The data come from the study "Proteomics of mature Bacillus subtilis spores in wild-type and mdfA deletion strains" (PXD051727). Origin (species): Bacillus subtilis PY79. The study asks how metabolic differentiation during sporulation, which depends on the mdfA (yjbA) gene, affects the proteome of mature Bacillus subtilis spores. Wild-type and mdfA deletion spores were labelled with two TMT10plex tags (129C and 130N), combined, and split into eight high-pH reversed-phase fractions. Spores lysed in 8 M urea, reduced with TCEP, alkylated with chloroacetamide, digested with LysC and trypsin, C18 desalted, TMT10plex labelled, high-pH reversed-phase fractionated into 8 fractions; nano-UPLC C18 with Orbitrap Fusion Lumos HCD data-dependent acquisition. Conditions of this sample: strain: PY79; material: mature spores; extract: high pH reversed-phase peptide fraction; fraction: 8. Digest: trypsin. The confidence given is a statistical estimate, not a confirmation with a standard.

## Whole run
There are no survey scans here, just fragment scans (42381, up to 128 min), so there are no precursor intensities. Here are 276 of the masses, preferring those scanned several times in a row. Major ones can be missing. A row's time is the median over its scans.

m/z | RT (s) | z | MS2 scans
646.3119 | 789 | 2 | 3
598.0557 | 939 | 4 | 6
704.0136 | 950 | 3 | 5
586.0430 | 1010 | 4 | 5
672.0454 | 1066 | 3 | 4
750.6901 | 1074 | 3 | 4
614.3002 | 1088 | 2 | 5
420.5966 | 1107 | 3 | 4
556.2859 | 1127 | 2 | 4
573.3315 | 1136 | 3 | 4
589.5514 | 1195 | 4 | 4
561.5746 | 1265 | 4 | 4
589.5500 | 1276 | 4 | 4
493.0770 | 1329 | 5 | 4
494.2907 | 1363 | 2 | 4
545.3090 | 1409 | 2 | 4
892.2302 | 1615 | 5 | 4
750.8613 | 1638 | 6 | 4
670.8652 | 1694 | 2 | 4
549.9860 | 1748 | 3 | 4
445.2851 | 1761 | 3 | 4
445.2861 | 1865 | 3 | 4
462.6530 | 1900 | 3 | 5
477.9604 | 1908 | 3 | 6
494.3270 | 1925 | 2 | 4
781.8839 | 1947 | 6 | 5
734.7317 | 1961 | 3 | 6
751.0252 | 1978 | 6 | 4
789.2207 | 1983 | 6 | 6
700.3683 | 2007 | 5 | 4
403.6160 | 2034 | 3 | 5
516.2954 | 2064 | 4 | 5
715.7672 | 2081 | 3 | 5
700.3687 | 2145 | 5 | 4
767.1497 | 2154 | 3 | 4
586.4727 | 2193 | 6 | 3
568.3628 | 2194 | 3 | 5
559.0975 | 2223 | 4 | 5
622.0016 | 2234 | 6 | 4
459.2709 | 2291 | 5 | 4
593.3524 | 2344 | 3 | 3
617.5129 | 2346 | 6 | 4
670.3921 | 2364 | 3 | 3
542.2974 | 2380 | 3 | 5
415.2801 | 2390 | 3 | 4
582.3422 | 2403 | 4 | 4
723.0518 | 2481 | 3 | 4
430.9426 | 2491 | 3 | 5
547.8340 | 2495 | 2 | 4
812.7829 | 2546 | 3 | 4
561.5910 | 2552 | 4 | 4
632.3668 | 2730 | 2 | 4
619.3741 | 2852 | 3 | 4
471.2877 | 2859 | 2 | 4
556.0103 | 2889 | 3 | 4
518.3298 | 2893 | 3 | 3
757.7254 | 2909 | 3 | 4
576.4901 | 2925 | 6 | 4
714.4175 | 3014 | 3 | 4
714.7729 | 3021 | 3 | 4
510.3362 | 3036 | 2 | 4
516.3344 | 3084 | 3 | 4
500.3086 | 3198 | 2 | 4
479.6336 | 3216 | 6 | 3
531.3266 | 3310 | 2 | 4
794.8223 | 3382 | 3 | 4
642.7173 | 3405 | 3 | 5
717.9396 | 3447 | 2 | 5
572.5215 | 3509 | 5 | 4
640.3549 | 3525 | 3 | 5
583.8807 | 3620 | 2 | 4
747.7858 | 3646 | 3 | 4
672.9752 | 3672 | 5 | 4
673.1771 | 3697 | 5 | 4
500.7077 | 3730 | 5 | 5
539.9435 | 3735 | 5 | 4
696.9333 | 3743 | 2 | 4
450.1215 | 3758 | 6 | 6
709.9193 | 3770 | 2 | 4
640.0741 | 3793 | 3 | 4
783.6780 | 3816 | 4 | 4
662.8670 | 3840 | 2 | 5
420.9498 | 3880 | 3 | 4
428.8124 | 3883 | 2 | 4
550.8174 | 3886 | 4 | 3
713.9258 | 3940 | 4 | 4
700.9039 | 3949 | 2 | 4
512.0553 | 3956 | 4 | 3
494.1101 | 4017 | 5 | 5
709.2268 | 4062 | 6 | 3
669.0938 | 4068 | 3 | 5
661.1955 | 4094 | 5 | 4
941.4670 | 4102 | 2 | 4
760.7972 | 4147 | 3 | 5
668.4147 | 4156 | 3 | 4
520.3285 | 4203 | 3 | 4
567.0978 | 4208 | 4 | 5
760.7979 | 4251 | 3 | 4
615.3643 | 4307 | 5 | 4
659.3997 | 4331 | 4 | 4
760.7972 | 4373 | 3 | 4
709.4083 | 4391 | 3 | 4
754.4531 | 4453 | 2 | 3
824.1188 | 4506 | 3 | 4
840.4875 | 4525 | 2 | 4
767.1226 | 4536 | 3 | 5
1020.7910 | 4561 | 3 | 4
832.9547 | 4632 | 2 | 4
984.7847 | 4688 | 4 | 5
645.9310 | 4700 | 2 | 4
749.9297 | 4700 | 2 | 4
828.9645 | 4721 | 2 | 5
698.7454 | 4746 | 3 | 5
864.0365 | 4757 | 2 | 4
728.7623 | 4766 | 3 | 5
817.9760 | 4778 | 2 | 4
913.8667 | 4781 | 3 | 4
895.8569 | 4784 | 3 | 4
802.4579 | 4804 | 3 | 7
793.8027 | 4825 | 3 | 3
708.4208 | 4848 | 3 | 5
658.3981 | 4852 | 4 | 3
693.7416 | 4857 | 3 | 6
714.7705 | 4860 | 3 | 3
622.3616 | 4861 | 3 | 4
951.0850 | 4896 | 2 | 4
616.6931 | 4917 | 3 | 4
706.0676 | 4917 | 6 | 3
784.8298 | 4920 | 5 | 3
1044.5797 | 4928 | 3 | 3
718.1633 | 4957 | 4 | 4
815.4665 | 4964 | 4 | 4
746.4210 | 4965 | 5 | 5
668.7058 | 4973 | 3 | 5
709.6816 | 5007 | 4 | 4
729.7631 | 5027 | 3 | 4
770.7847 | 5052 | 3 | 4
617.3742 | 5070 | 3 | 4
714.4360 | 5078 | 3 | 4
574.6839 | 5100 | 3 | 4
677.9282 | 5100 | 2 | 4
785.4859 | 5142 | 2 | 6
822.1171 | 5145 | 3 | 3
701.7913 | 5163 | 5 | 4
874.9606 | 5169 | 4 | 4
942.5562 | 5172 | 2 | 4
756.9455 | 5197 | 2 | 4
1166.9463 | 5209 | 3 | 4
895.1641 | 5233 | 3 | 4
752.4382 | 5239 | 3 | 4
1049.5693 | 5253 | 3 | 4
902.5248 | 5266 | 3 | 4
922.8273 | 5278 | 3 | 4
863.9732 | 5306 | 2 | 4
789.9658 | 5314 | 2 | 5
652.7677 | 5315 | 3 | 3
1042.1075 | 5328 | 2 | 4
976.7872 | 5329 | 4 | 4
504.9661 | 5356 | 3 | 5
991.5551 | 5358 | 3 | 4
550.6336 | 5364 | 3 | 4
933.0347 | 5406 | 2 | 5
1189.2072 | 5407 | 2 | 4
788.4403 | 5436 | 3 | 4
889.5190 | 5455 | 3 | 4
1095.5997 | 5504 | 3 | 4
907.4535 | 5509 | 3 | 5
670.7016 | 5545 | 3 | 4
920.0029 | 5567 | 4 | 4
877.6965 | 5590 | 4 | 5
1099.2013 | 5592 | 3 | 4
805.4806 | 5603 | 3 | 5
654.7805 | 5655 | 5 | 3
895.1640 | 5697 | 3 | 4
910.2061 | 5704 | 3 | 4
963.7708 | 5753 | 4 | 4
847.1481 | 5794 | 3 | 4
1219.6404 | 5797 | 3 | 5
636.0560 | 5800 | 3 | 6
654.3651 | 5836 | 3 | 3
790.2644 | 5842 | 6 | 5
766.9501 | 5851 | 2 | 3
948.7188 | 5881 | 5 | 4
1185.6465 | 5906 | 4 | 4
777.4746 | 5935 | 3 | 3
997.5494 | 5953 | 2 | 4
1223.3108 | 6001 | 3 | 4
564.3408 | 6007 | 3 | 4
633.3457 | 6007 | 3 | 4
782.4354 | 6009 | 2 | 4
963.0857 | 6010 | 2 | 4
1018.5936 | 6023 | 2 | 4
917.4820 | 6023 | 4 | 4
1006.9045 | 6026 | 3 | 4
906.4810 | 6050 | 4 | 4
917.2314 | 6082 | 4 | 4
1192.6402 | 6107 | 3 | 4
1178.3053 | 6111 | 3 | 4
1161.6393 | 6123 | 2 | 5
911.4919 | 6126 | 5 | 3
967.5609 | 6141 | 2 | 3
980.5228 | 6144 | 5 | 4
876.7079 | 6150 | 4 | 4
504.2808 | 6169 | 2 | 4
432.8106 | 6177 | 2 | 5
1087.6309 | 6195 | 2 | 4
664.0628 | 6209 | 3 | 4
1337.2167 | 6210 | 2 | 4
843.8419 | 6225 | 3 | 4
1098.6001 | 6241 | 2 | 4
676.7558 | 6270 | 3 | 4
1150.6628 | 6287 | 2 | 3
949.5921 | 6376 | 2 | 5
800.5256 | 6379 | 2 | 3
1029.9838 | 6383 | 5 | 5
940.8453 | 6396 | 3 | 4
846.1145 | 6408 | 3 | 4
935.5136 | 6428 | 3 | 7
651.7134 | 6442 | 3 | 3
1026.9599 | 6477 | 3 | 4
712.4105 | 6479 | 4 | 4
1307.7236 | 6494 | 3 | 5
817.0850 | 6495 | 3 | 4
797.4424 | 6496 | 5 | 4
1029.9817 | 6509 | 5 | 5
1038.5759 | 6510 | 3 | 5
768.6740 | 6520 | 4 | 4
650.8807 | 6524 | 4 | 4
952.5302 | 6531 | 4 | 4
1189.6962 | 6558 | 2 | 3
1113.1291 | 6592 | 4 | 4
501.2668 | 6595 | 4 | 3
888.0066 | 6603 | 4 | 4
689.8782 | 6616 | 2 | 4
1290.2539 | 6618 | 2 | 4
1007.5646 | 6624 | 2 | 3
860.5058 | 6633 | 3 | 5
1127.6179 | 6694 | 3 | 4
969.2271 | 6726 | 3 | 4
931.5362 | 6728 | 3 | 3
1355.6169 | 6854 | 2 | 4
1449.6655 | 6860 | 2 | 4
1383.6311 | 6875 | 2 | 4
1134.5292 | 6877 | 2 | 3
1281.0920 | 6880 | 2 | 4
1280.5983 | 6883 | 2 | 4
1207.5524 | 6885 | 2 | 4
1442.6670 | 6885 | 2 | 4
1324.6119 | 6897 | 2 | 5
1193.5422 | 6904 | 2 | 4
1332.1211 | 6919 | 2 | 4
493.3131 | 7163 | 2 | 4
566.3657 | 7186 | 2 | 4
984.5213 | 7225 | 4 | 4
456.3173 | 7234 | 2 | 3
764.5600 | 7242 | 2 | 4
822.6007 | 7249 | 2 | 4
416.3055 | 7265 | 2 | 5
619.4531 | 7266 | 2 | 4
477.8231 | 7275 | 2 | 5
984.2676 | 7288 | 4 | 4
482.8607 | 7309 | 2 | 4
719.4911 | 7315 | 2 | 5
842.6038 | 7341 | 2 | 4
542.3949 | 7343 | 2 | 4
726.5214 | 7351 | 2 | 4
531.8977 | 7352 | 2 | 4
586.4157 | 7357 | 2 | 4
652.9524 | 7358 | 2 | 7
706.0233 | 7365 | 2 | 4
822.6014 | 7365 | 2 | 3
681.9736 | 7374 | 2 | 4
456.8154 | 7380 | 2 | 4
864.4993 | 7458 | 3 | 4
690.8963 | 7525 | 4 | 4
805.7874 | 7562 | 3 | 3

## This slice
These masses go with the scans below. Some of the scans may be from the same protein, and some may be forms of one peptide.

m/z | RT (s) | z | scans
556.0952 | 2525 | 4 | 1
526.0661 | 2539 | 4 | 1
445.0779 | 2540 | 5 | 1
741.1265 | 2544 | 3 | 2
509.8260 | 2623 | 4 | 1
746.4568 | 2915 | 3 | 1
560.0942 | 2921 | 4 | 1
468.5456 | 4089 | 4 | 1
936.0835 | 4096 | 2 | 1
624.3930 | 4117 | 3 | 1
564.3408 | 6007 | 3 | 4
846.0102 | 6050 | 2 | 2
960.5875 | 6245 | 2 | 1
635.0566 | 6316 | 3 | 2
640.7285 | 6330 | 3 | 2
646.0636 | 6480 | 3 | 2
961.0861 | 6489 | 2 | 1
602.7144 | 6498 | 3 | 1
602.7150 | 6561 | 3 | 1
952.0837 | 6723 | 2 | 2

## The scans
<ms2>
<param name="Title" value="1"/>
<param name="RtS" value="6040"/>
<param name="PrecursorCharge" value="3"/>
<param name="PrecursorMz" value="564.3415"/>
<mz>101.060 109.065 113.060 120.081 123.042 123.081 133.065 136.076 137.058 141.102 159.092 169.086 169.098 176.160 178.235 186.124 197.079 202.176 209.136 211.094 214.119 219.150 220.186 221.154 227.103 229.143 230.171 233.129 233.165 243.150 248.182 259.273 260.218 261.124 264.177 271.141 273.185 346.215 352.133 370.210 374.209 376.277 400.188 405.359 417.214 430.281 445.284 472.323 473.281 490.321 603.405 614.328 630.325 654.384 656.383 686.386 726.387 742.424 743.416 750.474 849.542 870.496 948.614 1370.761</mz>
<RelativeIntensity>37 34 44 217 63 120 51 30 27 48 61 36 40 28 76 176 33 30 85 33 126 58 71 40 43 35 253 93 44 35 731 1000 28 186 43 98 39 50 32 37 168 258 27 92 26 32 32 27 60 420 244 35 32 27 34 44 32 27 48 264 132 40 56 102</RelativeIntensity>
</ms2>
Peak annotations:
* 376.277 = y1 +K[+229.1629]
* 490.321 = y2 +N
* 603.405 = y3 +L
* 750.474 = y4 +F
* 849.542 = y5 +V
* 948.614 = y6 +V
* 214.119 = b2 +NV
* 271.141 = b3 +G
* 370.210 = b4 +V
* 630.325 = b6 +PY
* 743.416 = b7 +I
* 726.387 = b7-NH3
* 186.124 = a2
* 346.215 = internal-VVF
* 374.209 = internal-PYI
* 417.214 = internal-GVPY
* 473.281 = internal-VPYI
* 120.081 = Imm-F
* 136.076 = Imm-Y
* 230.171 = tag ion
Peptide call: NVGVPYIVVFLNK[+229.1629] 99%
Source protein: Elongation factor Tu (tuf, P33166)

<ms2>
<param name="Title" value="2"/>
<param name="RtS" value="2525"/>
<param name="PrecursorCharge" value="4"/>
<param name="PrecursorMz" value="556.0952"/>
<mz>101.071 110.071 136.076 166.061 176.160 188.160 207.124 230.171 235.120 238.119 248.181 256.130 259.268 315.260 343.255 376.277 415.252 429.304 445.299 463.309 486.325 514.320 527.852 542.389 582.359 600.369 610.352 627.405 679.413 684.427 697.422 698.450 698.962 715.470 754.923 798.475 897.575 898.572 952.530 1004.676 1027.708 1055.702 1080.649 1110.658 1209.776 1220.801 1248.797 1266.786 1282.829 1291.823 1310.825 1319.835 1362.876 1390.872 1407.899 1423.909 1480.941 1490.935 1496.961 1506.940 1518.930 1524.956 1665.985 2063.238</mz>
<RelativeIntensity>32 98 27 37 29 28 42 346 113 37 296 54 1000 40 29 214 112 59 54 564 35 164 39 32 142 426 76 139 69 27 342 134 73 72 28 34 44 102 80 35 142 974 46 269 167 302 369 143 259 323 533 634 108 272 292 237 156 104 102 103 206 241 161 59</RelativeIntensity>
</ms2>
Peak annotations:
* 376.277 = y1 +K[+229.1629]
* 463.309 = y2 +S
* 600.369 = y3 +H
* 697.422 = y4 +P
* 798.475 = y5 +T
* 415.252 = b2 +[+229.1629]-GQ
* 514.320 = b3 +V
* 627.405 = b4 +L
* 1055.702 = b6 +AK[+229.1629]
* 1209.776 = b8 +PG
* 1310.825 = b9 +T
* 1423.909 = b10 +I
* 1524.956 = b11 +T
* 445.299 = y2-H2O
* 582.359 = y3-H2O
* 679.413 = y4-H2O
* 1506.940 = b11-H2O
* 486.325 = a3
* 1027.708 = a6
* 1282.829 = a9
* 1496.961 = a11
* 207.124 = internal-PH-CO
* 235.120 = internal-PH
* 238.119 = internal-PGT-H2O
* 256.130 = internal-PGT
* 429.304 = internal-AK[+229.1629]
* 542.389 = internal-LAK[+229.1629]
* 101.071 = Imm-Q
* 110.071 = Imm-H
* 230.171 = tag ion
Peptide call: [+229.1629]-GQVLAK[+229.1629]PGTITPHSK[+229.1629] 99%
Source protein: Elongation factor Tu (tuf, P33166)

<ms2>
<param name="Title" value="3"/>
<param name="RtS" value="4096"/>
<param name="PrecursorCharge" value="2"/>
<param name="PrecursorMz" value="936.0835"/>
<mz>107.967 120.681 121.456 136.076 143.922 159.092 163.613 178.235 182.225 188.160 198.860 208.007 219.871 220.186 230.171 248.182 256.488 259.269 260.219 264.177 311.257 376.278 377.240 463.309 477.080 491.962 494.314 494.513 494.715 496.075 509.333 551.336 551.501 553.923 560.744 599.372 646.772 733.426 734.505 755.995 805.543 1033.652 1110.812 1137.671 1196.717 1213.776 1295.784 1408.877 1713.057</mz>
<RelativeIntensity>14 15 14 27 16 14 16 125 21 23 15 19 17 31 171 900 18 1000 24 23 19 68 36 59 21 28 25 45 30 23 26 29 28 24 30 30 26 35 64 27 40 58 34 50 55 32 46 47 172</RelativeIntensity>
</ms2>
Peak annotations:
* 376.278 = y1 +K[+229.1629]
* 463.309 = y2 +S
* 1137.671 = y8
* 377.240 = b1 +[+229.1629]-F
* 734.505 = b2 +K[+229.1629]
* 805.543 = b3 +A
* 1033.652 = b5 +EV
* 1196.717 = b6 +Y
* 1295.784 = b7 +V
* 1408.877 = b8 +L
* 136.076 = Imm-Y
* 230.171 = tag ion
Peptide call: [+229.1629]-FK[+229.1629]AEVYVLSK[+229.1629] 90%
Source protein: Elongation factor Tu (tuf, P33166)

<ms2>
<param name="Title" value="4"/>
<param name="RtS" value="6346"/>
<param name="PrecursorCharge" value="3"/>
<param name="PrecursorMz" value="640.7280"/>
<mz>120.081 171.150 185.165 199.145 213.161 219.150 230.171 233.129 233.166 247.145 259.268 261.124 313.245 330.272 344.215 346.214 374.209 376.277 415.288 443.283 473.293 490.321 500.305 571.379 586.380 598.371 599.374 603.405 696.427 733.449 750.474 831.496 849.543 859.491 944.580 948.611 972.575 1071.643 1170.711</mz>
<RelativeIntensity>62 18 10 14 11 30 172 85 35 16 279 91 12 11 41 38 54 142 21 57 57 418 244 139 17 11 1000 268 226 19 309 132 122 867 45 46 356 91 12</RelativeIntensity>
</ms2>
Against scan 1, the neutral mass is about 229.16 Da heavier. Recurring here: that scan's y1, y2, y3, y4, y5 and y6. Shifted by that mass: scan 1's b2 to 443.283, b3 to 500.305, b4 to 599.374, b6 to 859.491, b7 to 972.575.
Peak annotations:
* 376.277 = y1 +K[+229.1629]
* 490.321 = y2 +N
* 603.405 = y3 +L
* 750.474 = y4 +F
* 849.543 = y5 +V
* 948.611 = y6 +V
* 344.215 = b1 +[+229.1629]-N
* 443.283 = b2 +V
* 500.305 = b3 +G
* 599.374 = b4 +V
* 696.427 = b5 +P
* 859.491 = b6 +Y
* 972.575 = b7 +I
* 1071.643 = b8 +V
* 1170.711 = b9 +V
* 473.293 = y2-NH3
* 586.380 = y3-NH3
* 733.449 = y4-NH3
* 415.288 = a2
* 571.379 = a4
* 831.496 = a6
* 944.580 = a7
* 171.150 = internal-VV-CO
* 185.165 = internal-IV-CO
* 199.145 = internal-VV
* 213.161 = internal-IV
* 219.150 = internal-VF-CO
* 233.129 = internal-PY-CO
* 247.145 = internal-VF
* 261.124 = internal-PY
* 346.214 = internal-VVF
* 374.209 = internal-PYI
* 120.081 = Imm-F
* 230.171 = tag ion
Peptide call: [+229.1629]-NVGVPYIVVFLNK[+229.1629] 99%
Source protein: Elongation factor Tu (tuf, P33166)

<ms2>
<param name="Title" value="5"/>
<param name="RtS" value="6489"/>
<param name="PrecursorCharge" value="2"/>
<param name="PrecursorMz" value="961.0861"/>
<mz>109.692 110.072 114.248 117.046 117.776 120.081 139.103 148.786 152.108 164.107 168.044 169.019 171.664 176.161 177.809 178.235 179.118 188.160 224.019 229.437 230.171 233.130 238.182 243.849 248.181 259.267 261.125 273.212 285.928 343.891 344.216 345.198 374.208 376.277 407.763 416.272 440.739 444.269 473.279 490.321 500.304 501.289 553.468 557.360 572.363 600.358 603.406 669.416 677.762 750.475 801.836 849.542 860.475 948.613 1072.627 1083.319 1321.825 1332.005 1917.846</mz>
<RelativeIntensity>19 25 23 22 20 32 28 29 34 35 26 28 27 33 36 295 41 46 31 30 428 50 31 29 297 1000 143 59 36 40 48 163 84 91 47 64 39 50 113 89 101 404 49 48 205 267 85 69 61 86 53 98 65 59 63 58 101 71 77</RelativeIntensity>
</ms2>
Relative to scan 4, the neutral mass is about 1.00 Da heavier. Recurring here: that scan's y1, y2, y3, y4, y5 and y6. Moved by the same mass: that scan's b2 to 444.269, b3 to 501.289, b4 to 600.358, b6 to 860.475, b8 to 1072.627.
Peak annotations:
* 376.277 = y1 +K[+229.1629]
* 490.321 = y2 +N
* 603.406 = y3 +L
* 750.475 = y4 +F
* 849.542 = y5 +V
* 948.613 = y6 +V
* 1321.825 = y9 +PYI
* 345.198 = b1 +[+229.1629]-N[+0.9840]
* 444.269 = b2 +V
* 501.289 = b3 +G
* 600.358 = b4 +V
* 860.475 = b6 +PY
* 1072.627 = b8 +IV
* 416.272 = a2
* 572.363 = a4
* 374.208 = internal-PYI
* 473.279 = internal-VPYI
* 120.081 = Imm-F
* 230.171 = tag ion
Peptide call: [+229.1629]-N[+0.9840]VGVPYIVVFLNK[+229.1629] 98%
Source protein: Elongation factor Tu (tuf, P33166)

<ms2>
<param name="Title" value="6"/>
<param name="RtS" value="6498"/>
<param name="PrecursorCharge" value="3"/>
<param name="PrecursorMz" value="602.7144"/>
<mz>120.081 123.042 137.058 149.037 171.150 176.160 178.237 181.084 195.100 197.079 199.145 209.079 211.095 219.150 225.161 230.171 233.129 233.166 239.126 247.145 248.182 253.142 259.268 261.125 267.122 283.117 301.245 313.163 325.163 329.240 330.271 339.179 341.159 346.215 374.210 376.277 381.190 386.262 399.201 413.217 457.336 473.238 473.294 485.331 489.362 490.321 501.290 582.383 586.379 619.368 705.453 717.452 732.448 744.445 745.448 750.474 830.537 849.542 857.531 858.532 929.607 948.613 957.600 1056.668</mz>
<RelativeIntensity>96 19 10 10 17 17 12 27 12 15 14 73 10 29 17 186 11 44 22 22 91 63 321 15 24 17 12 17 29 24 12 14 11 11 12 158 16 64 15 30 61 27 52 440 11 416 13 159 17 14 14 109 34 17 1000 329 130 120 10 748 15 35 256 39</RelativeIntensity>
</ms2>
Compared with scan 4, the neutral mass is about 114.04 Da lighter. The peaks in common include scan 4's y1, y2, y4, y5 and y6. Moved by the same mass: scan 4's b2 to 329.240 (b1 here), b3 to 386.262 (b2 here), b4 to 485.331 (b3 here), b5 to 582.383 (b4 here), b6 to 745.448 (b5 here).
Peak annotations:
* 376.277 = y1 +K[+229.1629]
* 490.321 = y2 +N
* 750.474 = y4 +FL
* 849.542 = y5 +V
* 948.613 = y6 +V
* 329.240 = b1 +[+229.1629]-V
* 386.262 = b2 +G
* 485.331 = b3 +V
* 582.383 = b4 +P
* 745.448 = b5 +Y
* 858.532 = b6 +I
* 957.600 = b7 +V
* 1056.668 = b8 +V
* 473.294 = y2-NH3
* 586.379 = y3-NH3
* 301.245 = a1
* 457.336 = a3
* 717.452 = a5
* 830.537 = a6
* 929.607 = a7
* 171.150 = internal-VV-CO
* 199.145 = internal-VV
* 219.150 = internal-VF-CO
* 233.129 = internal-PY-CO
* 247.145 = internal-VF
* 261.125 = internal-PY
* 346.215 = internal-VVF
* 374.210 = internal-PYI
* 120.081 = Imm-F
* 230.171 = tag ion
Peptide call: [+229.1629]-VGVPYIVVFLNK[+229.1629] 99%
Source protein: Elongation factor Tu (tuf, P33166)

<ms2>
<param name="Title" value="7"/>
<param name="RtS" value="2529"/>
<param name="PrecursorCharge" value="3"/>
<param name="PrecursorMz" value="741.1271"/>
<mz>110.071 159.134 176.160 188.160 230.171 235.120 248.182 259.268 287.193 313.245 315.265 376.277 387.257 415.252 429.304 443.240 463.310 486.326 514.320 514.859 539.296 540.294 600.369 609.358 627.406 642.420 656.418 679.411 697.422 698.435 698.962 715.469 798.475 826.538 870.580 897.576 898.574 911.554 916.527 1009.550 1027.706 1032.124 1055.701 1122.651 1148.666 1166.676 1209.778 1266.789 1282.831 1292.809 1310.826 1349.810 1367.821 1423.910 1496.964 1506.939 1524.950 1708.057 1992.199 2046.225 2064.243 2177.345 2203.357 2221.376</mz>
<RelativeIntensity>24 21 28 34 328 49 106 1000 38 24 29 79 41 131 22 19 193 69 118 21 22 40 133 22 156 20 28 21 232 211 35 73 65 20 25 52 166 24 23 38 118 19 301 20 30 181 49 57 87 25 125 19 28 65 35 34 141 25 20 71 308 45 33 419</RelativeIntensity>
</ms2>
The same neutral mass as scan 2, at another charge and at about the same time. The peaks in common include scan 2's b9, b10, b11, y1, y2, y3, y4 and y5.
Peak annotations:
* 376.277 = y1 +K[+229.1629]
* 463.310 = y2 +S
* 600.369 = y3 +H
* 697.422 = y4 +P
* 798.475 = y5 +T
* 911.554 = y6 +I
* 1166.676 = y9 +PGT
* 1708.057 = y12 +LAK[+229.1629]
* 287.193 = b1 +[+229.1629]-G
* 415.252 = b2 +Q
* 514.320 = b3 +V
* 627.406 = b4 +L
* 1055.701 = b6 +AK[+229.1629]
* 1209.778 = b8 +PG
* 1310.826 = b9 +T
* 1423.910 = b10 +I
* 1524.950 = b11 +T
* 679.411 = y4-H2O
* 1148.666 = y9-H2O
* 1292.809 = b9-H2O
* 1506.939 = b11-H2O
* 387.257 = a2
* 486.326 = a3
* 1027.706 = a6
* 1282.831 = a9
* 1496.964 = a11
* 2221.376 = parent
* 235.120 = internal-PH
* 429.304 = internal-AK[+229.1629]
* 110.071 = Imm-H
* 230.171 = tag ion
Peptide call: [+229.1629]-GQVLAK[+229.1629]PGTITPHSK[+229.1629] 99%
Source protein: Elongation factor Tu (tuf, P33166)

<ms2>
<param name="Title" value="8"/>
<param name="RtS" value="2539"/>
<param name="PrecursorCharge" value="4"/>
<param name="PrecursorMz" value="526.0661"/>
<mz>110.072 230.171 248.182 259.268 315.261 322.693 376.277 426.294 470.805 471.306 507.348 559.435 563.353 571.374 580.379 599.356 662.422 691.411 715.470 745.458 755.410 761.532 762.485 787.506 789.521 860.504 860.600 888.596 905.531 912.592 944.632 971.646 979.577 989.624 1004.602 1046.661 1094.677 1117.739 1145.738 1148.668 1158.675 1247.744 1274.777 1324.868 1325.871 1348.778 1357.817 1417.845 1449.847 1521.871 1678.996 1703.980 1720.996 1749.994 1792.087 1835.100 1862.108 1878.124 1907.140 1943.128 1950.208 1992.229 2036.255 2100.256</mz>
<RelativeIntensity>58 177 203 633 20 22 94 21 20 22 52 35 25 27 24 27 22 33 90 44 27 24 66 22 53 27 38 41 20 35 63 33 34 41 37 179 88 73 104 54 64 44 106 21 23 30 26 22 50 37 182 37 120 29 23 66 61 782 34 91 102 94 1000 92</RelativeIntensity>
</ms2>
Peak annotations:
* 376.277 = y1 +K[+229.1629]
* 789.521 = b3 +[+229.1629]-K[+229.1629]TT
* 888.596 = b4 +V
* 989.624 = b5 +T
* 1046.661 = b6 +G
* 1145.738 = b7 +V
* 1274.777 = b8 +E
* 662.422 = y3-NH3
* 762.485 = y4-CH4SO
* 1148.668 = y8-CH4SO
* 1348.778 = y10-CH4SO
* 971.646 = b5-H2O
* 1357.817 = b9-CH4SO
* 559.435 = a1
* 761.532 = a3
* 860.600 = a4
* 1117.739 = a7
* 2100.256 = parent
* 230.171 = tag ion
Peptide call: [+229.1629]-K[+229.1629]TTVTGVEM[+15.9949]FRK[+229.1629] isolated at M+1 80%
Source protein: Elongation factor Tu (tuf, P33166), if the peptide is right

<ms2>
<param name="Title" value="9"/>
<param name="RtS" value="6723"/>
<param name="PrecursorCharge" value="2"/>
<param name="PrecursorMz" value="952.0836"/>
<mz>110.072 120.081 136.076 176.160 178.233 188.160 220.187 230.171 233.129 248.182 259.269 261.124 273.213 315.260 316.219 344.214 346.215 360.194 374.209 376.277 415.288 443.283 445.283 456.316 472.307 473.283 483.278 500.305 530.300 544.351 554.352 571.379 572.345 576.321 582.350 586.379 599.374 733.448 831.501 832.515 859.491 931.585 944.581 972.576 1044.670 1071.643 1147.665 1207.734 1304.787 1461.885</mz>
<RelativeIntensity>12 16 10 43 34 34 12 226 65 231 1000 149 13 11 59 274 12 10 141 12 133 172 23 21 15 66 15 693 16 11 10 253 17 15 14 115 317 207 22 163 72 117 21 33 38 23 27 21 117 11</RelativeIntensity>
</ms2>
Peak annotations:
* 376.277 = y1 +K[+229.1629]
* 586.379 = y3 +LN[-17.0265]
* 733.448 = y4 +F
* 832.515 = y5 +V
* 931.585 = y6 +V
* 1044.670 = y7 +I
* 1207.734 = y8 +Y
* 1304.787 = y9 +P
* 344.214 = b1 +[+229.1629]-N
* 443.283 = b2 +V
* 500.305 = b3 +G
* 599.374 = b4 +V
* 859.491 = b6 +PY
* 972.576 = b7 +I
* 1071.643 = b8 +V
* 483.278 = b3-NH3
* 582.350 = b4-NH3
* 316.219 = a1
* 415.288 = a2
* 472.307 = a3
* 571.379 = a4
* 831.501 = a6
* 944.581 = a7
* 233.129 = internal-PY-CO
* 261.124 = internal-PY
* 346.215 = internal-VVF
* 360.194 = internal-VPY
* 374.209 = internal-PYI
* 572.345 = internal-PYIVV
* 120.081 = Imm-F
* 136.076 = Imm-Y
* 230.171 = tag ion
Peptide call: [+229.1629]-NVGVPYIVVFLN[-17.0265]K[+229.1629] 35%
Source protein: Elongation factor Tu (tuf, P33166), if the peptide is right

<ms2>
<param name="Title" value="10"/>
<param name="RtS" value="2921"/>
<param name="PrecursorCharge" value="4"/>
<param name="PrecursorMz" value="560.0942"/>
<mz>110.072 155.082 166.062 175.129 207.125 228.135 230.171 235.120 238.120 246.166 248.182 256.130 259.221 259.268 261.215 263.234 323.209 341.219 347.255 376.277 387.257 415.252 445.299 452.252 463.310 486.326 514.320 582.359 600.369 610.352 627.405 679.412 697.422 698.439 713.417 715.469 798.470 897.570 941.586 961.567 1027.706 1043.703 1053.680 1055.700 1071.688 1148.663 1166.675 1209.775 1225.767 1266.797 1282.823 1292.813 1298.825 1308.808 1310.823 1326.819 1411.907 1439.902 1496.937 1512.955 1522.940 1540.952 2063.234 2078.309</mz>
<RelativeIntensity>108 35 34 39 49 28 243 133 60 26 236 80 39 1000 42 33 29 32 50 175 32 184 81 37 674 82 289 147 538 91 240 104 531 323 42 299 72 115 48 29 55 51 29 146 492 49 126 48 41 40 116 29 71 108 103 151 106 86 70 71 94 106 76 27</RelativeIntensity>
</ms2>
Against scan 7, the neutral mass is about 15.99 Da heavier. Recurring here: that scan's b3, b4, b6, y1, y2, y3, y4 and y5. Moved by the same mass: that scan's b8 to 1225.767, b9 to 1326.819, b10 to 1439.902, b11 to 1540.952.
Peak annotations:
* 376.277 = y1 +K[+229.1629]
* 463.310 = y2 +S
* 600.369 = y3 +H
* 697.422 = y4 +P
* 798.470 = y5 +T
* 415.252 = b2 +[+229.1629]-GQ
* 514.320 = b3 +V
* 627.405 = b4 +L
* 698.439 = b5 +A
* 1055.700 = b6 +K[+229.1629]
* 1225.767 = b8 +P[+15.9949]G
* 1326.819 = b9 +T
* 1439.902 = b10 +I
* 1540.952 = b11 +T
* 445.299 = y2-H2O
* 582.359 = y3-H2O
* 679.412 = y4-H2O
* 1308.808 = b9-H2O
* 1522.940 = b11-H2O
* 387.257 = a2
* 486.326 = a3
* 1027.706 = a6
* 1298.825 = a9
* 1411.907 = a10
* 1512.955 = a11
* 207.125 = internal-PH-CO
* 228.135 = internal-QV
* 235.120 = internal-PH
* 341.219 = internal-QVL
* 110.072 = Imm-H
* 230.171 = tag ion
Peptide call: [+229.1629]-GQVLAK[+229.1629]P[+15.9949]GTITPHSK[+229.1629] 65%
Source protein: Elongation factor Tu (tuf, P33166), if the peptide is right

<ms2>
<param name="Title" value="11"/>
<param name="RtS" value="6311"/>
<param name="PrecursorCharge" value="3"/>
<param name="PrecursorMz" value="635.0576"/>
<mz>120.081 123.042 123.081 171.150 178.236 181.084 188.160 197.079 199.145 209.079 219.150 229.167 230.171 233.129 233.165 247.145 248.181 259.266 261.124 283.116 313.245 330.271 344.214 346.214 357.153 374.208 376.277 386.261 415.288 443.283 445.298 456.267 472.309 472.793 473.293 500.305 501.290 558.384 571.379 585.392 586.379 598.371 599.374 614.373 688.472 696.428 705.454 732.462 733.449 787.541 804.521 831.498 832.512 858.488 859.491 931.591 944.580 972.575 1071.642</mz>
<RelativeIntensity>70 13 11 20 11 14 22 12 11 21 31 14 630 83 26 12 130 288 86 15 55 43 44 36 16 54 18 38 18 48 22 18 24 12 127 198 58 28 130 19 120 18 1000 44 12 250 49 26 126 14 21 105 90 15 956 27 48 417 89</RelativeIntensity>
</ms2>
Compared with scan 4, the neutral mass is about 17.01 Da lighter. The peaks in common include scan 4's b2, b3, b4, b5, b6, b7, b8 and y1. Moved by the same mass: that scan's y4 to 733.449, y5 to 832.512, y6 to 931.591.
Peak annotations:
* 376.277 = y1 +K[+229.1629]
* 473.293 = y2 +N[-17.0265]
* 586.379 = y3 +L
* 733.449 = y4 +F
* 832.512 = y5 +V
* 931.591 = y6 +V
* 344.214 = b1 +[+229.1629]-N
* 443.283 = b2 +V
* 500.305 = b3 +G
* 599.374 = b4 +V
* 696.428 = b5 +P
* 859.491 = b6 +Y
* 972.575 = b7 +I
* 1071.642 = b8 +V
* 456.267 = y2-NH3
* 415.288 = a2
* 472.309 = a3
* 571.379 = a4
* 831.498 = a6
* 944.580 = a7
* 171.150 = internal-VV-CO
* 199.145 = internal-VV
* 219.150 = internal-VF-CO
* 233.129 = internal-PY-CO
* 247.145 = internal-VF
* 261.124 = internal-PY
* 346.214 = internal-VVF
* 374.208 = internal-PYI
* 120.081 = Imm-F
* 230.171 = tag ion
Peptide call: [+229.1629]-NVGVPYIVVFLN[-17.0265]K[+229.1629] 75%
Source protein: Elongation factor Tu (tuf, P33166), if the peptide is right

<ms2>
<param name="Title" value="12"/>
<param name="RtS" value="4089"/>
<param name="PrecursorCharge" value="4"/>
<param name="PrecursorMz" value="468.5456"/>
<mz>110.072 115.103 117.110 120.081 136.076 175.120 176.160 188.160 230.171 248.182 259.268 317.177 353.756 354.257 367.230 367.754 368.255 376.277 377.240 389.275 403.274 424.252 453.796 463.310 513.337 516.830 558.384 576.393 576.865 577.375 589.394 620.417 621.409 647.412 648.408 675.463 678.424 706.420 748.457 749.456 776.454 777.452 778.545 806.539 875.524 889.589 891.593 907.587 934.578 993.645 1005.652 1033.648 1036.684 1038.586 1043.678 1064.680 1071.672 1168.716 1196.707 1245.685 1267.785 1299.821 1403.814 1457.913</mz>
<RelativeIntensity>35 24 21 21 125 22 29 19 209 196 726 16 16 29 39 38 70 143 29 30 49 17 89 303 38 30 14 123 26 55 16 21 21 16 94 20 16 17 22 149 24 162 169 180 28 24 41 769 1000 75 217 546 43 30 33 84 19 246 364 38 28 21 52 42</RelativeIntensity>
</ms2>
Same neutral mass as scan 3, in a different charge state and at about the same time. Recurring here: scan 3's b1, b5, b6, y1 and y2.
Peak annotations:
* 376.277 = y1 +K[+229.1629]
* 463.310 = y2 +S
* 576.393 = y3 +L
* 675.463 = y4 +V
* 377.240 = b1 +[+229.1629]-F
* 367.754 = b2^2 +K[+229.1629]
* 403.274 = b3^2 +A
* 934.578 = b4 +E
* 1033.648 = b5 +V
* 1196.707 = b6 +Y
* 748.457 = b9^2 +VLS
* 558.384 = y3-H2O
* 1005.652 = a5
* 1168.716 = a6
* 120.081 = Imm-F
* 136.076 = Imm-Y
* 230.171 = tag ion
Peptide call: [+229.1629]-FK[+229.1629]AEVYVLSK[+229.1629] 99%
Source protein: Elongation factor Tu (tuf, P33166)

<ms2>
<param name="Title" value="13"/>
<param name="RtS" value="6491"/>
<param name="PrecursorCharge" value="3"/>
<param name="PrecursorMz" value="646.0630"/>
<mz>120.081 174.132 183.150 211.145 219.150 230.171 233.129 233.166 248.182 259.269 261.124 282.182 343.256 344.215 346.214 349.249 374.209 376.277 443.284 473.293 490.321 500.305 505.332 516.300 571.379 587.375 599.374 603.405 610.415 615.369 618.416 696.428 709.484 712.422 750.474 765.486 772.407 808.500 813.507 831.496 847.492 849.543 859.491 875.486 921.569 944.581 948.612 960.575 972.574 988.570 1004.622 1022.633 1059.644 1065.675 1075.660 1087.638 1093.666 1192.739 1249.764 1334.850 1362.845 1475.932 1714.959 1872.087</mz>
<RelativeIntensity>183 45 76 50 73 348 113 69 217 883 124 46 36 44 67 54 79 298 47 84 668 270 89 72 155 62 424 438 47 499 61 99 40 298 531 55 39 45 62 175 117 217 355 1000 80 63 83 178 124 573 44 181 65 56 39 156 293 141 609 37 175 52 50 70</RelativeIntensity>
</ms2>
Relative to scan 4, the neutral mass is about 16.01 Da heavier. The peaks in common include scan 4's b3, b4, y1, y2, y3, y4, y5 and y6. Moved by the same mass: scan 4's b5 to 712.422, b6 to 875.486, b7 to 988.570, b8 to 1087.638.
Peak annotations:
* 376.277 = y1 +K[+229.1629]
* 490.321 = y2 +N
* 603.405 = y3 +L
* 750.474 = y4 +F
* 849.543 = y5 +V
* 948.612 = y6 +V
* 344.215 = b1 +[+229.1629]-N
* 443.284 = b2 +V
* 500.305 = b3 +G
* 599.374 = b4 +V
* 712.422 = b5 +P[+15.9949]
* 875.486 = b6 +Y
* 988.570 = b7 +I
* 1087.638 = b8 +V
* 473.293 = y2-NH3
* 571.379 = a4
* 847.492 = a6
* 960.575 = a7
* 1059.644 = a8
* 346.214 = internal-VVF
* 120.081 = Imm-F
* 230.171 = tag ion
Peptide call: [+229.1629]-NVGVP[+15.9949]YIVVFLNK[+229.1629] 70%
Source protein: Elongation factor Tu (tuf, P33166), if the peptide is right

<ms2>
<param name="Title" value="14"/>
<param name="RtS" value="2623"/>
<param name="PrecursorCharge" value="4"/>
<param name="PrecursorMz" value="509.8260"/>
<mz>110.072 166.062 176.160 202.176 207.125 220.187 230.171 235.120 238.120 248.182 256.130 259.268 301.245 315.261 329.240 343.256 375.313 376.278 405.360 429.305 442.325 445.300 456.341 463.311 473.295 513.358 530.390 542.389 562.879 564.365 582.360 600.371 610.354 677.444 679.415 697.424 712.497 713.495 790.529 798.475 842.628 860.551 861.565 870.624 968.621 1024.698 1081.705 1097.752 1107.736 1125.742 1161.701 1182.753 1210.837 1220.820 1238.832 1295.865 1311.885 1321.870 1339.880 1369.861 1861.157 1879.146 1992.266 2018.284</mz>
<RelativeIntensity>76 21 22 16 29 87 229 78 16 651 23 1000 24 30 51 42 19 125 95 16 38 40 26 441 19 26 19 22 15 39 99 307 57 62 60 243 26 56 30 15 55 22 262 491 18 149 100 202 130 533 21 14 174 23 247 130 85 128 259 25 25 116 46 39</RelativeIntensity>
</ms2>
Against scan 2, the neutral mass is about 185.08 Da lighter. The peaks in common include scan 2's y1, y2, y3, y4 and y5. Moved by the same mass: that scan's b3 to 329.240 (b1 here), b4 to 442.325 (b2 here), b6 to 870.624 (b4 here), b8 to 1024.698 (b6 here), b9 to 1125.742 (b7 here).
Peak annotations:
* 376.278 = y1 +K[+229.1629]
* 463.311 = y2 +S
* 600.371 = y3 +H
* 697.424 = y4 +P
* 798.475 = y5 +T
* 329.240 = b1 +[+229.1629]-V
* 442.325 = b2 +L
* 513.358 = b3 +A
* 870.624 = b4 +K[+229.1629]
* 1024.698 = b6 +PG
* 1125.742 = b7 +T
* 1238.832 = b8 +I
* 1339.880 = b9 +T
* 445.300 = y2-H2O
* 582.360 = y3-H2O
* 679.415 = y4-H2O
* 1107.736 = b7-H2O
* 1220.820 = b8-H2O
* 1321.870 = b9-H2O
* 301.245 = a1
* 842.628 = a4
* 1097.752 = a7
* 1210.837 = a8
* 1311.885 = a9
* 207.125 = internal-PH-CO
* 235.120 = internal-PH
* 238.120 = internal-PGT-H2O
* 256.130 = internal-PGT
* 429.305 = internal-AK[+229.1629]
* 542.389 = internal-LAK[+229.1629]
* 110.072 = Imm-H
* 230.171 = tag ion
Peptide call: [+229.1629]-VLAK[+229.1629]PGTITPHSK[+229.1629] 99%
Source protein: Elongation factor Tu (tuf, P33166)

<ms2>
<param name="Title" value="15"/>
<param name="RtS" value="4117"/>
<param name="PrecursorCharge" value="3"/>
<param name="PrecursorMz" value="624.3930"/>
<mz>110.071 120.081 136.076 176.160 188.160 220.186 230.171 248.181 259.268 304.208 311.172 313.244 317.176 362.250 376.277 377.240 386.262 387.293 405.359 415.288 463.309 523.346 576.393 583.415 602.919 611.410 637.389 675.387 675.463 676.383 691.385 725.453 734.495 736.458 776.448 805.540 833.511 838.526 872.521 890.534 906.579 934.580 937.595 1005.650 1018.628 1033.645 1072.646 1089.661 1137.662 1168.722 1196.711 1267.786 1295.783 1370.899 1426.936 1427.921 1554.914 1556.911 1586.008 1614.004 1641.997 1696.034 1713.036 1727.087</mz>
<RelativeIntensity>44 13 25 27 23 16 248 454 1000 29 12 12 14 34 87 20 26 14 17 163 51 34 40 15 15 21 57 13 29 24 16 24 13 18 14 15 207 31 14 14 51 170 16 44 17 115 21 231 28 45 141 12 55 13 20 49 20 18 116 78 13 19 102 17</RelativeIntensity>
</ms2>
The same neutral mass as scan 12, at another charge and at about the same time. Shared peaks include that scan's b1, b4, b5, b6, y1, y2, y3 and y4.
Peak annotations:
* 376.277 = y1 +K[+229.1629]
* 463.309 = y2 +S
* 576.393 = y3 +L
* 675.463 = y4 +V
* 838.526 = y5 +Y
* 937.595 = y6 +V
* 377.240 = b1 +[+229.1629]-F
* 734.495 = b2 +K[+229.1629]
* 805.540 = b3 +A
* 934.580 = b4 +E
* 1033.645 = b5 +V
* 1196.711 = b6 +Y
* 1295.783 = b7 +V
* 906.579 = a4
* 1005.650 = a5
* 1168.722 = a6
* 1267.786 = a7
* 120.081 = Imm-F
* 136.076 = Imm-Y
* 230.171 = tag ion
Peptide call: [+229.1629]-FK[+229.1629]AEVYVLSK[+229.1629] 99%
Source protein: Elongation factor Tu (tuf, P33166)

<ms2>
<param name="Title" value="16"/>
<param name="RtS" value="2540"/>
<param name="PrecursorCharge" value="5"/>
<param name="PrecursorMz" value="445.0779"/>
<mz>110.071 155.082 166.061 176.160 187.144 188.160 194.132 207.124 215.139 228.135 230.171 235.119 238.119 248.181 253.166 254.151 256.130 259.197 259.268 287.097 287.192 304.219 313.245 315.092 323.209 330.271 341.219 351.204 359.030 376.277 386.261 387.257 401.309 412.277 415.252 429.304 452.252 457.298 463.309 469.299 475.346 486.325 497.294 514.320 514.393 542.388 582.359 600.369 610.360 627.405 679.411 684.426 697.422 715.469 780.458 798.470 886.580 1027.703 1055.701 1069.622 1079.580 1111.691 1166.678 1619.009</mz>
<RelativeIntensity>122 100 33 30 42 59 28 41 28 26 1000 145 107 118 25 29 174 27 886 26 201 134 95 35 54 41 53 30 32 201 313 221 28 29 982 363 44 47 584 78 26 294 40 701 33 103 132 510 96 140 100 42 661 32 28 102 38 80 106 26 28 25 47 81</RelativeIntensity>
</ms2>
The same neutral mass as scan 2, at another charge and at about the same time. Shared peaks include that scan's b3, b4, b6, y1, y2, y3, y4 and y5.
Peak annotations:
* 376.277 = y1 +K[+229.1629]
* 463.309 = y2 +S
* 600.369 = y3 +H
* 697.422 = y4 +P
* 798.470 = y5 +T
* 1069.622 = y8 +GTI
* 1166.678 = y9 +P
* 287.192 = b1 +[+229.1629]-G
* 415.252 = b2 +Q
* 514.320 = b3 +V
* 627.405 = b4 +L
* 1055.701 = b6 +AK[+229.1629]
* 582.359 = y3-H2O
* 679.411 = y4-H2O
* 780.458 = y5-H2O
* 497.294 = b3-NH3
* 259.197 = a1
* 387.257 = a2
* 486.325 = a3
* 1027.703 = a6
* 155.082 = internal-PG
* 187.144 = internal-TI-CO
* 207.124 = internal-PH-CO
* 215.139 = internal-TI
* 228.135 = internal-QV
* 235.119 = internal-PH
* 238.119 = internal-PGT-H2O
* 256.130 = internal-PGT
* 341.219 = internal-QVL
* 401.309 = internal-AK[+229.1629]-CO
* 429.304 = internal-AK[+229.1629]
* 542.388 = internal-LAK[+229.1629]
* 110.071 = Imm-H
* 230.171 = tag ion
Peptide call: [+229.1629]-GQVLAK[+229.1629]PGTITPHSK[+229.1629] 99%
Source protein: Elongation factor Tu (tuf, P33166)

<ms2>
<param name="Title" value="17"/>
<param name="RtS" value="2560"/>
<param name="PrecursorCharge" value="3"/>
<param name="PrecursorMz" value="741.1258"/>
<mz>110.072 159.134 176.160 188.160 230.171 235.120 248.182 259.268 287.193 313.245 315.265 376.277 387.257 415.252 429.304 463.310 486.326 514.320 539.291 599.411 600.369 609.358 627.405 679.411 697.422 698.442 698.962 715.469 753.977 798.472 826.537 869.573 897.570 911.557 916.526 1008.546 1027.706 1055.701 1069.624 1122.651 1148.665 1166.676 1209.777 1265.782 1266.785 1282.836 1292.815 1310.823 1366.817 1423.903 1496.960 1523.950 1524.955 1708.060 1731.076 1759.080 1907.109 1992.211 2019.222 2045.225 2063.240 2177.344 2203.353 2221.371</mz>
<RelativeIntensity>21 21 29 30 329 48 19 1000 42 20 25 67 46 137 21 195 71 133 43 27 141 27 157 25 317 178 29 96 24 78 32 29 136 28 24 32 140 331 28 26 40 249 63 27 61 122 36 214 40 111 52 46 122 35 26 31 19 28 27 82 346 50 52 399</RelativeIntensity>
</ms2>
The same neutral mass as scan 16, at another charge and at about the same time. Recurring here: scan 16's b6, y1, y2, y3, y4, y5, y8 and y9.
Peak annotations:
* 376.277 = y1 +K[+229.1629]
* 463.310 = y2 +S
* 600.369 = y3 +H
* 697.422 = y4 +P
* 798.472 = y5 +T
* 911.557 = y6 +I
* 1069.624 = y8 +GT
* 1166.676 = y9 +P
* 1523.950 = y10 +K[+229.1629]
* 1708.060 = y12 +LA
* 287.193 = b1 +[+229.1629]-G
* 415.252 = b2 +Q
* 514.320 = b3 +V
* 627.405 = b4 +L
* 698.442 = b5 +A
* 1055.701 = b6 +K[+229.1629]
* 1209.777 = b8 +PG
* 1310.823 = b9 +T
* 1423.903 = b10 +I
* 1524.955 = b11 +T
* 1759.080 = b13 +PH
* 679.411 = y4-H2O
* 1148.665 = y9-H2O
* 1292.815 = b9-H2O
* 753.977 = b11-H2O^2
* 387.257 = a2
* 486.326 = a3
* 599.411 = a4
* 1027.706 = a6
* 1282.836 = a9
* 1496.960 = a11
* 1731.076 = a13
* 2221.371 = parent
* 235.120 = internal-PH
* 429.304 = internal-AK[+229.1629]
* 110.072 = Imm-H
* 230.171 = tag ion
Peptide call: [+229.1629]-GQVLAK[+229.1629]PGTITPHSK[+229.1629] 99%
Source protein: Elongation factor Tu (tuf, P33166)

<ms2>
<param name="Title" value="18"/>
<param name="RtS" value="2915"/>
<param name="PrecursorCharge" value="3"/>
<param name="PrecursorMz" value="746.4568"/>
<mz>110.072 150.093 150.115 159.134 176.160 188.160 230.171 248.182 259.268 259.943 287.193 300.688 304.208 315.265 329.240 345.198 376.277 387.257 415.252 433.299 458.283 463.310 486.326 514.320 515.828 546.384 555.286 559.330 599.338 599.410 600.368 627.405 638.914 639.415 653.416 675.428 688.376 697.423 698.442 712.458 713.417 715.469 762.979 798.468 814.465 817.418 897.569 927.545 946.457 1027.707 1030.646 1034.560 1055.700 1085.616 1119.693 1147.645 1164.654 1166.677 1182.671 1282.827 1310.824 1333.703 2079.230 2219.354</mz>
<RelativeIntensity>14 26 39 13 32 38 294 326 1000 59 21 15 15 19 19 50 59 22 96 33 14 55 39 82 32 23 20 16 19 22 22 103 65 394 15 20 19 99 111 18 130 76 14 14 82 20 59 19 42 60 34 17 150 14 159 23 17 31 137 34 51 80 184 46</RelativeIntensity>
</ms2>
Relative to scan 7, the neutral mass is about 15.99 Da heavier. Recurring here: that scan's b2, b3, b4, b6, b9, y1, y2 and y3. Moved by the same mass: scan 7's y4 to 713.417, y5 to 814.465, y6 to 927.545, y9 to 1182.671.
Peak annotations:
* 376.277 = y1 +K[+229.1629]
* 463.310 = y2 +S
* 600.368 = y3 +H
* 300.688 = y3^2
* 713.417 = y4 +P[+15.9949]
* 814.465 = y5 +T
* 927.545 = y6 +I
* 1085.616 = y8 +GT
* 1182.671 = y9 +P
* 287.193 = b1 +[+229.1629]-G
* 415.252 = b2 +Q
* 514.320 = b3 +V
* 627.405 = b4 +L
* 698.442 = b5 +A
* 1055.700 = b6 +K[+229.1629]
* 1310.824 = b9 +PGT
* 712.458 = b10^2 +I
* 762.979 = b11^2 +T
* 1164.654 = y9-H2O
* 387.257 = a2
* 486.326 = a3
* 599.410 = a4
* 1027.707 = a6
* 1282.827 = a9
* 110.072 = Imm-H
* 230.171 = tag ion
Peptide call: [+229.1629]-GQVLAK[+229.1629]PGTITP[+15.9949]HSK[+229.1629] 85%
Source protein: Elongation factor Tu (tuf, P33166)

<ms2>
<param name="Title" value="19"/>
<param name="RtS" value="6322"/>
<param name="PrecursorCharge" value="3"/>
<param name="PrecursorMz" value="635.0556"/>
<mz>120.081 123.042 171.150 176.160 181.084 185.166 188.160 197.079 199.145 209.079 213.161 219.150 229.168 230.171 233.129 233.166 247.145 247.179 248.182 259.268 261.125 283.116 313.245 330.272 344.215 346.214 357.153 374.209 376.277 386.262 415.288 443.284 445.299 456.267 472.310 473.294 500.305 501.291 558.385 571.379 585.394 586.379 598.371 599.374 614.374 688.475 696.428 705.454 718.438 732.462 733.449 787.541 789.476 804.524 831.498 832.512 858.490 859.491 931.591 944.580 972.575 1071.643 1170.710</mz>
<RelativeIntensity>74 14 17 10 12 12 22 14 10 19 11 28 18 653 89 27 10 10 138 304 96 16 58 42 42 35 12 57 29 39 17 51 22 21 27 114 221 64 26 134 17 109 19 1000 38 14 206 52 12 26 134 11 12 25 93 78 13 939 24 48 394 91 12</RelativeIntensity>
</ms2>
Compared with scan 4, the neutral mass is about 17.02 Da lighter. Recurring here: that scan's b3, b4, b5, b6, b7, b8, b9 and y1. Shifted by that mass: scan 4's y2 to 473.294, y3 to 586.379, y4 to 733.449, y5 to 832.512, y6 to 931.591.
Peak annotations:
* 376.277 = y1 +K[+229.1629]
* 473.294 = y2 +N[-17.0265]
* 586.379 = y3 +L
* 733.449 = y4 +F
* 832.512 = y5 +V
* 931.591 = y6 +V
* 344.215 = b1 +[+229.1629]-N
* 443.284 = b2 +V
* 500.305 = b3 +G
* 599.374 = b4 +V
* 696.428 = b5 +P
* 859.491 = b6 +Y
* 972.575 = b7 +I
* 1071.643 = b8 +V
* 1170.710 = b9 +V
* 456.267 = y2-NH3
* 415.288 = a2
* 472.310 = a3
* 571.379 = a4
* 831.498 = a6
* 944.580 = a7
* 171.150 = internal-VV-CO
* 185.166 = internal-IV-CO
* 199.145 = internal-VV
* 213.161 = internal-IV
* 219.150 = internal-VF-CO
* 233.129 = internal-PY-CO
* 247.145 = internal-VF
* 261.125 = internal-PY
* 346.214 = internal-VVF
* 374.209 = internal-PYI
* 120.081 = Imm-F
* 230.171 = tag ion
Peptide call: [+229.1629]-NVGVPYIVVFLN[-17.0265]K[+229.1629] 75%
Source protein: Elongation factor Tu (tuf, P33166), if the peptide is right

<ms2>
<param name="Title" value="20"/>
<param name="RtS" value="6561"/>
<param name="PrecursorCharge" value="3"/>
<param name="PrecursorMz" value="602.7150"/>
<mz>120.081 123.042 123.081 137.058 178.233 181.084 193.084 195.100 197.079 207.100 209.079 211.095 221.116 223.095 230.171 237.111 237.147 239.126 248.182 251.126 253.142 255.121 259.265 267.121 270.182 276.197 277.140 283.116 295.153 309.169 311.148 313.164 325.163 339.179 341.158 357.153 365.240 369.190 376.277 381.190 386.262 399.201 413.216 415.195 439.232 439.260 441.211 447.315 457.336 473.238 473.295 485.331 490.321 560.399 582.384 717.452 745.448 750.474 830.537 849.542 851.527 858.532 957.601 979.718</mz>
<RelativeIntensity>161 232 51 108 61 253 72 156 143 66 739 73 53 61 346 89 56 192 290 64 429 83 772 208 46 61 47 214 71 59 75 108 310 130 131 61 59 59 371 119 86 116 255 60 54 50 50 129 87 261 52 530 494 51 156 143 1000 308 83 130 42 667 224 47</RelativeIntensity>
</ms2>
The same precursor as scan 6. Recurring here: scan 6's b4, b5, b6, b7, y1, y2, y4 and y5.
Peak annotations:
* 376.277 = y1 +K[+229.1629]
* 490.321 = y2 +N
* 750.474 = y4 +FL
* 849.542 = y5 +V
* 386.262 = b2 +[+229.1629]-VG
* 485.331 = b3 +V
* 582.384 = b4 +P
* 745.448 = b5 +Y
* 858.532 = b6 +I
* 957.601 = b7 +V
* 473.295 = y2-NH3
* 457.336 = a3
* 717.452 = a5
* 830.537 = a6
* 120.081 = Imm-F
* 230.171 = tag ion
Peptide call: [+229.1629]-VGVPYIVVFLNK[+229.1629] 99%
Source protein: Elongation factor Tu (tuf, P33166)

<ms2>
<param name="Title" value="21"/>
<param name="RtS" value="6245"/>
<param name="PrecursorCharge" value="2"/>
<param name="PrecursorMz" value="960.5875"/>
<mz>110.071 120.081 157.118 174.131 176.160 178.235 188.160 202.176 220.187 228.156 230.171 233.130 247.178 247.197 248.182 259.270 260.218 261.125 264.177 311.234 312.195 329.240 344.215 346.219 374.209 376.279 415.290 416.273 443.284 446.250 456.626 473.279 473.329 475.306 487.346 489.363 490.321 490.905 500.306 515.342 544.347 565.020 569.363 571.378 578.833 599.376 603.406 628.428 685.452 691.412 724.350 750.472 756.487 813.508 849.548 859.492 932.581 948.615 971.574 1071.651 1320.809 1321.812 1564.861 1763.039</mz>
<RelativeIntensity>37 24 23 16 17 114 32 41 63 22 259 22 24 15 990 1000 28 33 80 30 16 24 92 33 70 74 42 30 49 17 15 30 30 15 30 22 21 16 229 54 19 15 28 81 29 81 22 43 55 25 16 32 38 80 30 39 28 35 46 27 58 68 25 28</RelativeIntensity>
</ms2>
Same neutral mass as scan 4, at another charge, but 2 min earlier. The peaks in common include scan 4's b6, b8, y1, y2, y3, y4, y5 and y6.
Peak annotations:
* 376.279 = y1 +K[+229.1629]
* 490.321 = y2 +N
* 603.406 = y3 +L
* 750.472 = y4 +F
* 849.548 = y5 +V
* 948.615 = y6 +V
* 1321.812 = y9 +PYI
* 344.215 = b1 +[+229.1629]-N
* 443.284 = b2 +V
* 500.306 = b3 +G
* 599.376 = b4 +V
* 859.492 = b6 +PY
* 1071.651 = b8 +IV
* 415.290 = a2
* 571.378 = a4
* 120.081 = Imm-F
* 230.171 = tag ion
Peptide call: [+229.1629]-NVGVPYIVVFLNK[+229.1629] 99%
Source protein: Elongation factor Tu (tuf, P33166)

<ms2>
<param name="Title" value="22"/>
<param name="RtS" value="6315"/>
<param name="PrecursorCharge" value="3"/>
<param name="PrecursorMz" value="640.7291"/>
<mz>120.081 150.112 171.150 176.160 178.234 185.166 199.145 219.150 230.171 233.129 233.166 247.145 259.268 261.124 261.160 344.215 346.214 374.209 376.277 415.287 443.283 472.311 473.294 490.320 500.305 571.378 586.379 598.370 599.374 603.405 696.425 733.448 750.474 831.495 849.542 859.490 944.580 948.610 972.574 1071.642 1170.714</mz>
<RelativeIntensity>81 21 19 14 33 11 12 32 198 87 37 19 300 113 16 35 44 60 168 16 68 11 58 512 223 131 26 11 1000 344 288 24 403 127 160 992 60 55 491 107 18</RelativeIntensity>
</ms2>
Same precursor as scan 4. The peaks in common include that scan's b8, b9, y1, y2, y3, y4, y5 and y6.
Peak annotations:
* 376.277 = y1 +K[+229.1629]
* 490.320 = y2 +N
* 603.405 = y3 +L
* 750.474 = y4 +F
* 849.542 = y5 +V
* 948.610 = y6 +V
* 344.215 = b1 +[+229.1629]-N
* 443.283 = b2 +V
* 500.305 = b3 +G
* 599.374 = b4 +V
* 696.425 = b5 +P
* 859.490 = b6 +Y
* 972.574 = b7 +I
* 1071.642 = b8 +V
* 1170.714 = b9 +V
* 473.294 = y2-NH3
* 586.379 = y3-NH3
* 733.448 = y4-NH3
* 415.287 = a2
* 472.311 = a3
* 571.378 = a4
* 831.495 = a6
* 944.580 = a7
* 171.150 = internal-VV-CO
* 199.145 = internal-VV
* 219.150 = internal-VF-CO
* 233.129 = internal-PY-CO
* 233.166 = internal-FL-CO
* 247.145 = internal-VF
* 261.124 = internal-PY
* 261.160 = internal-FL
* 346.214 = internal-VVF
* 374.209 = internal-PYI
* 120.081 = Imm-F
* 230.171 = tag ion
Peptide call: [+229.1629]-NVGVPYIVVFLNK[+229.1629] 99%
Source protein: Elongation factor Tu (tuf, P33166)

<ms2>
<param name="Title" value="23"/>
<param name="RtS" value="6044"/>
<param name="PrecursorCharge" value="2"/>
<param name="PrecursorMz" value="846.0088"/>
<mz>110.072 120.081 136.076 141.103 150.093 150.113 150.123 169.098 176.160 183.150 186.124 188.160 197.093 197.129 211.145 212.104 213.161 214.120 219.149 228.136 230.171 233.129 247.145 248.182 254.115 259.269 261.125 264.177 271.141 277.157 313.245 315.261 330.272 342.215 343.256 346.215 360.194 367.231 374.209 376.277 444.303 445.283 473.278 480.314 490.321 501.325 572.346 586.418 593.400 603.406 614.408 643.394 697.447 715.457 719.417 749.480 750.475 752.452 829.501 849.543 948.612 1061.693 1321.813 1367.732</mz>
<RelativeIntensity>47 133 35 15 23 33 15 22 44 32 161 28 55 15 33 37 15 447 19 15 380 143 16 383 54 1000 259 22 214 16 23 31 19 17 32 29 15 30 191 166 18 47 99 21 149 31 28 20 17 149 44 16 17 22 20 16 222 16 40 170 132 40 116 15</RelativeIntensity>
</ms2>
The same neutral mass as scan 1, at another charge and at about the same time. Recurring here: scan 1's b2, b3, y1, y2, y3, y4, y5 and y6.
Peak annotations:
* 376.277 = y1 +K[+229.1629]
* 490.321 = y2 +N
* 603.406 = y3 +L
* 750.475 = y4 +F
* 849.543 = y5 +V
* 948.612 = y6 +V
* 1061.693 = y7 +I
* 1321.813 = y9 +PY
* 214.120 = b2 +NV
* 271.141 = b3 +G
* 197.093 = b2-NH3
* 254.115 = b3-NH3
* 186.124 = a2
* 346.215 = internal-VVF
* 360.194 = internal-VPY
* 374.209 = internal-PYI
* 473.278 = internal-VPYI
* 572.346 = internal-PYIVV
* 719.417 = internal-PYIVVF
* 120.081 = Imm-F
* 136.076 = Imm-Y
* 230.171 = tag ion
Peptide call: NVGVPYIVVFLNK[+229.1629] 99%
Source protein: Elongation factor Tu (tuf, P33166)

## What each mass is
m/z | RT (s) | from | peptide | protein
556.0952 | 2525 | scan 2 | [+229.1629]-GQVLAK[+229.1629]PGTITPHSK[+229.1629] | tuf
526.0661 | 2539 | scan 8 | [+229.1629]-K[+229.1629]TTVTGVEM[+15.9949]FRK[+229.1629] isolated at M+1 (uncertain) | tuf, if the peptide is right
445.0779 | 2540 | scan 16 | [+229.1629]-GQVLAK[+229.1629]PGTITPHSK[+229.1629] | tuf
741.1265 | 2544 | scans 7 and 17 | [+229.1629]-GQVLAK[+229.1629]PGTITPHSK[+229.1629] | tuf
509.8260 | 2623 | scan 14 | [+229.1629]-VLAK[+229.1629]PGTITPHSK[+229.1629] | tuf
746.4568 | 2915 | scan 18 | [+229.1629]-GQVLAK[+229.1629]PGTITP[+15.9949]HSK[+229.1629] | tuf
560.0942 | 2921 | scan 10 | [+229.1629]-GQVLAK[+229.1629]P[+15.9949]GTITPHSK[+229.1629] (uncertain) | tuf, if the peptide is right
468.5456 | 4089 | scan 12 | [+229.1629]-FK[+229.1629]AEVYVLSK[+229.1629] | tuf
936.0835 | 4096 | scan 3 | [+229.1629]-FK[+229.1629]AEVYVLSK[+229.1629] | tuf
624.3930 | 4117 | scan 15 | [+229.1629]-FK[+229.1629]AEVYVLSK[+229.1629] | tuf
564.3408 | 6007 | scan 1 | NVGVPYIVVFLNK[+229.1629] | tuf
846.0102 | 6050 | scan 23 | NVGVPYIVVFLNK[+229.1629] | tuf
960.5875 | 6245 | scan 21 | [+229.1629]-NVGVPYIVVFLNK[+229.1629] | tuf
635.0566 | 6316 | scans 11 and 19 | [+229.1629]-NVGVPYIVVFLN[-17.0265]K[+229.1629] (uncertain) | tuf, if the peptide is right
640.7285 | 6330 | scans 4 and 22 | [+229.1629]-NVGVPYIVVFLNK[+229.1629] | tuf
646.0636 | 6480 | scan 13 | [+229.1629]-NVGVP[+15.9949]YIVVFLNK[+229.1629] (uncertain) | tuf, if the peptide is right
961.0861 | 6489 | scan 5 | [+229.1629]-N[+0.9840]VGVPYIVVFLNK[+229.1629] | tuf
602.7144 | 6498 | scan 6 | [+229.1629]-VGVPYIVVFLNK[+229.1629] | tuf
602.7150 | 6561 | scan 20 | [+229.1629]-VGVPYIVVFLNK[+229.1629] | tuf
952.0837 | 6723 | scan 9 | [+229.1629]-NVGVPYIVVFLN[-17.0265]K[+229.1629] (only a guess) | tuf, if the peptide is right

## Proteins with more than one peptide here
- Scans 1, 2, 3, 4, 5, 6, 7, 12, 14, 15, 16, 17, 18, 20, 21, 22 and 23: 5 peptides of Elongation factor Tu (tuf, P33166). These scans cover residues 126-138 and 292-316 of its 396 residues. Scans 8, 9, 10, 11, 13 and 19 may belong here too.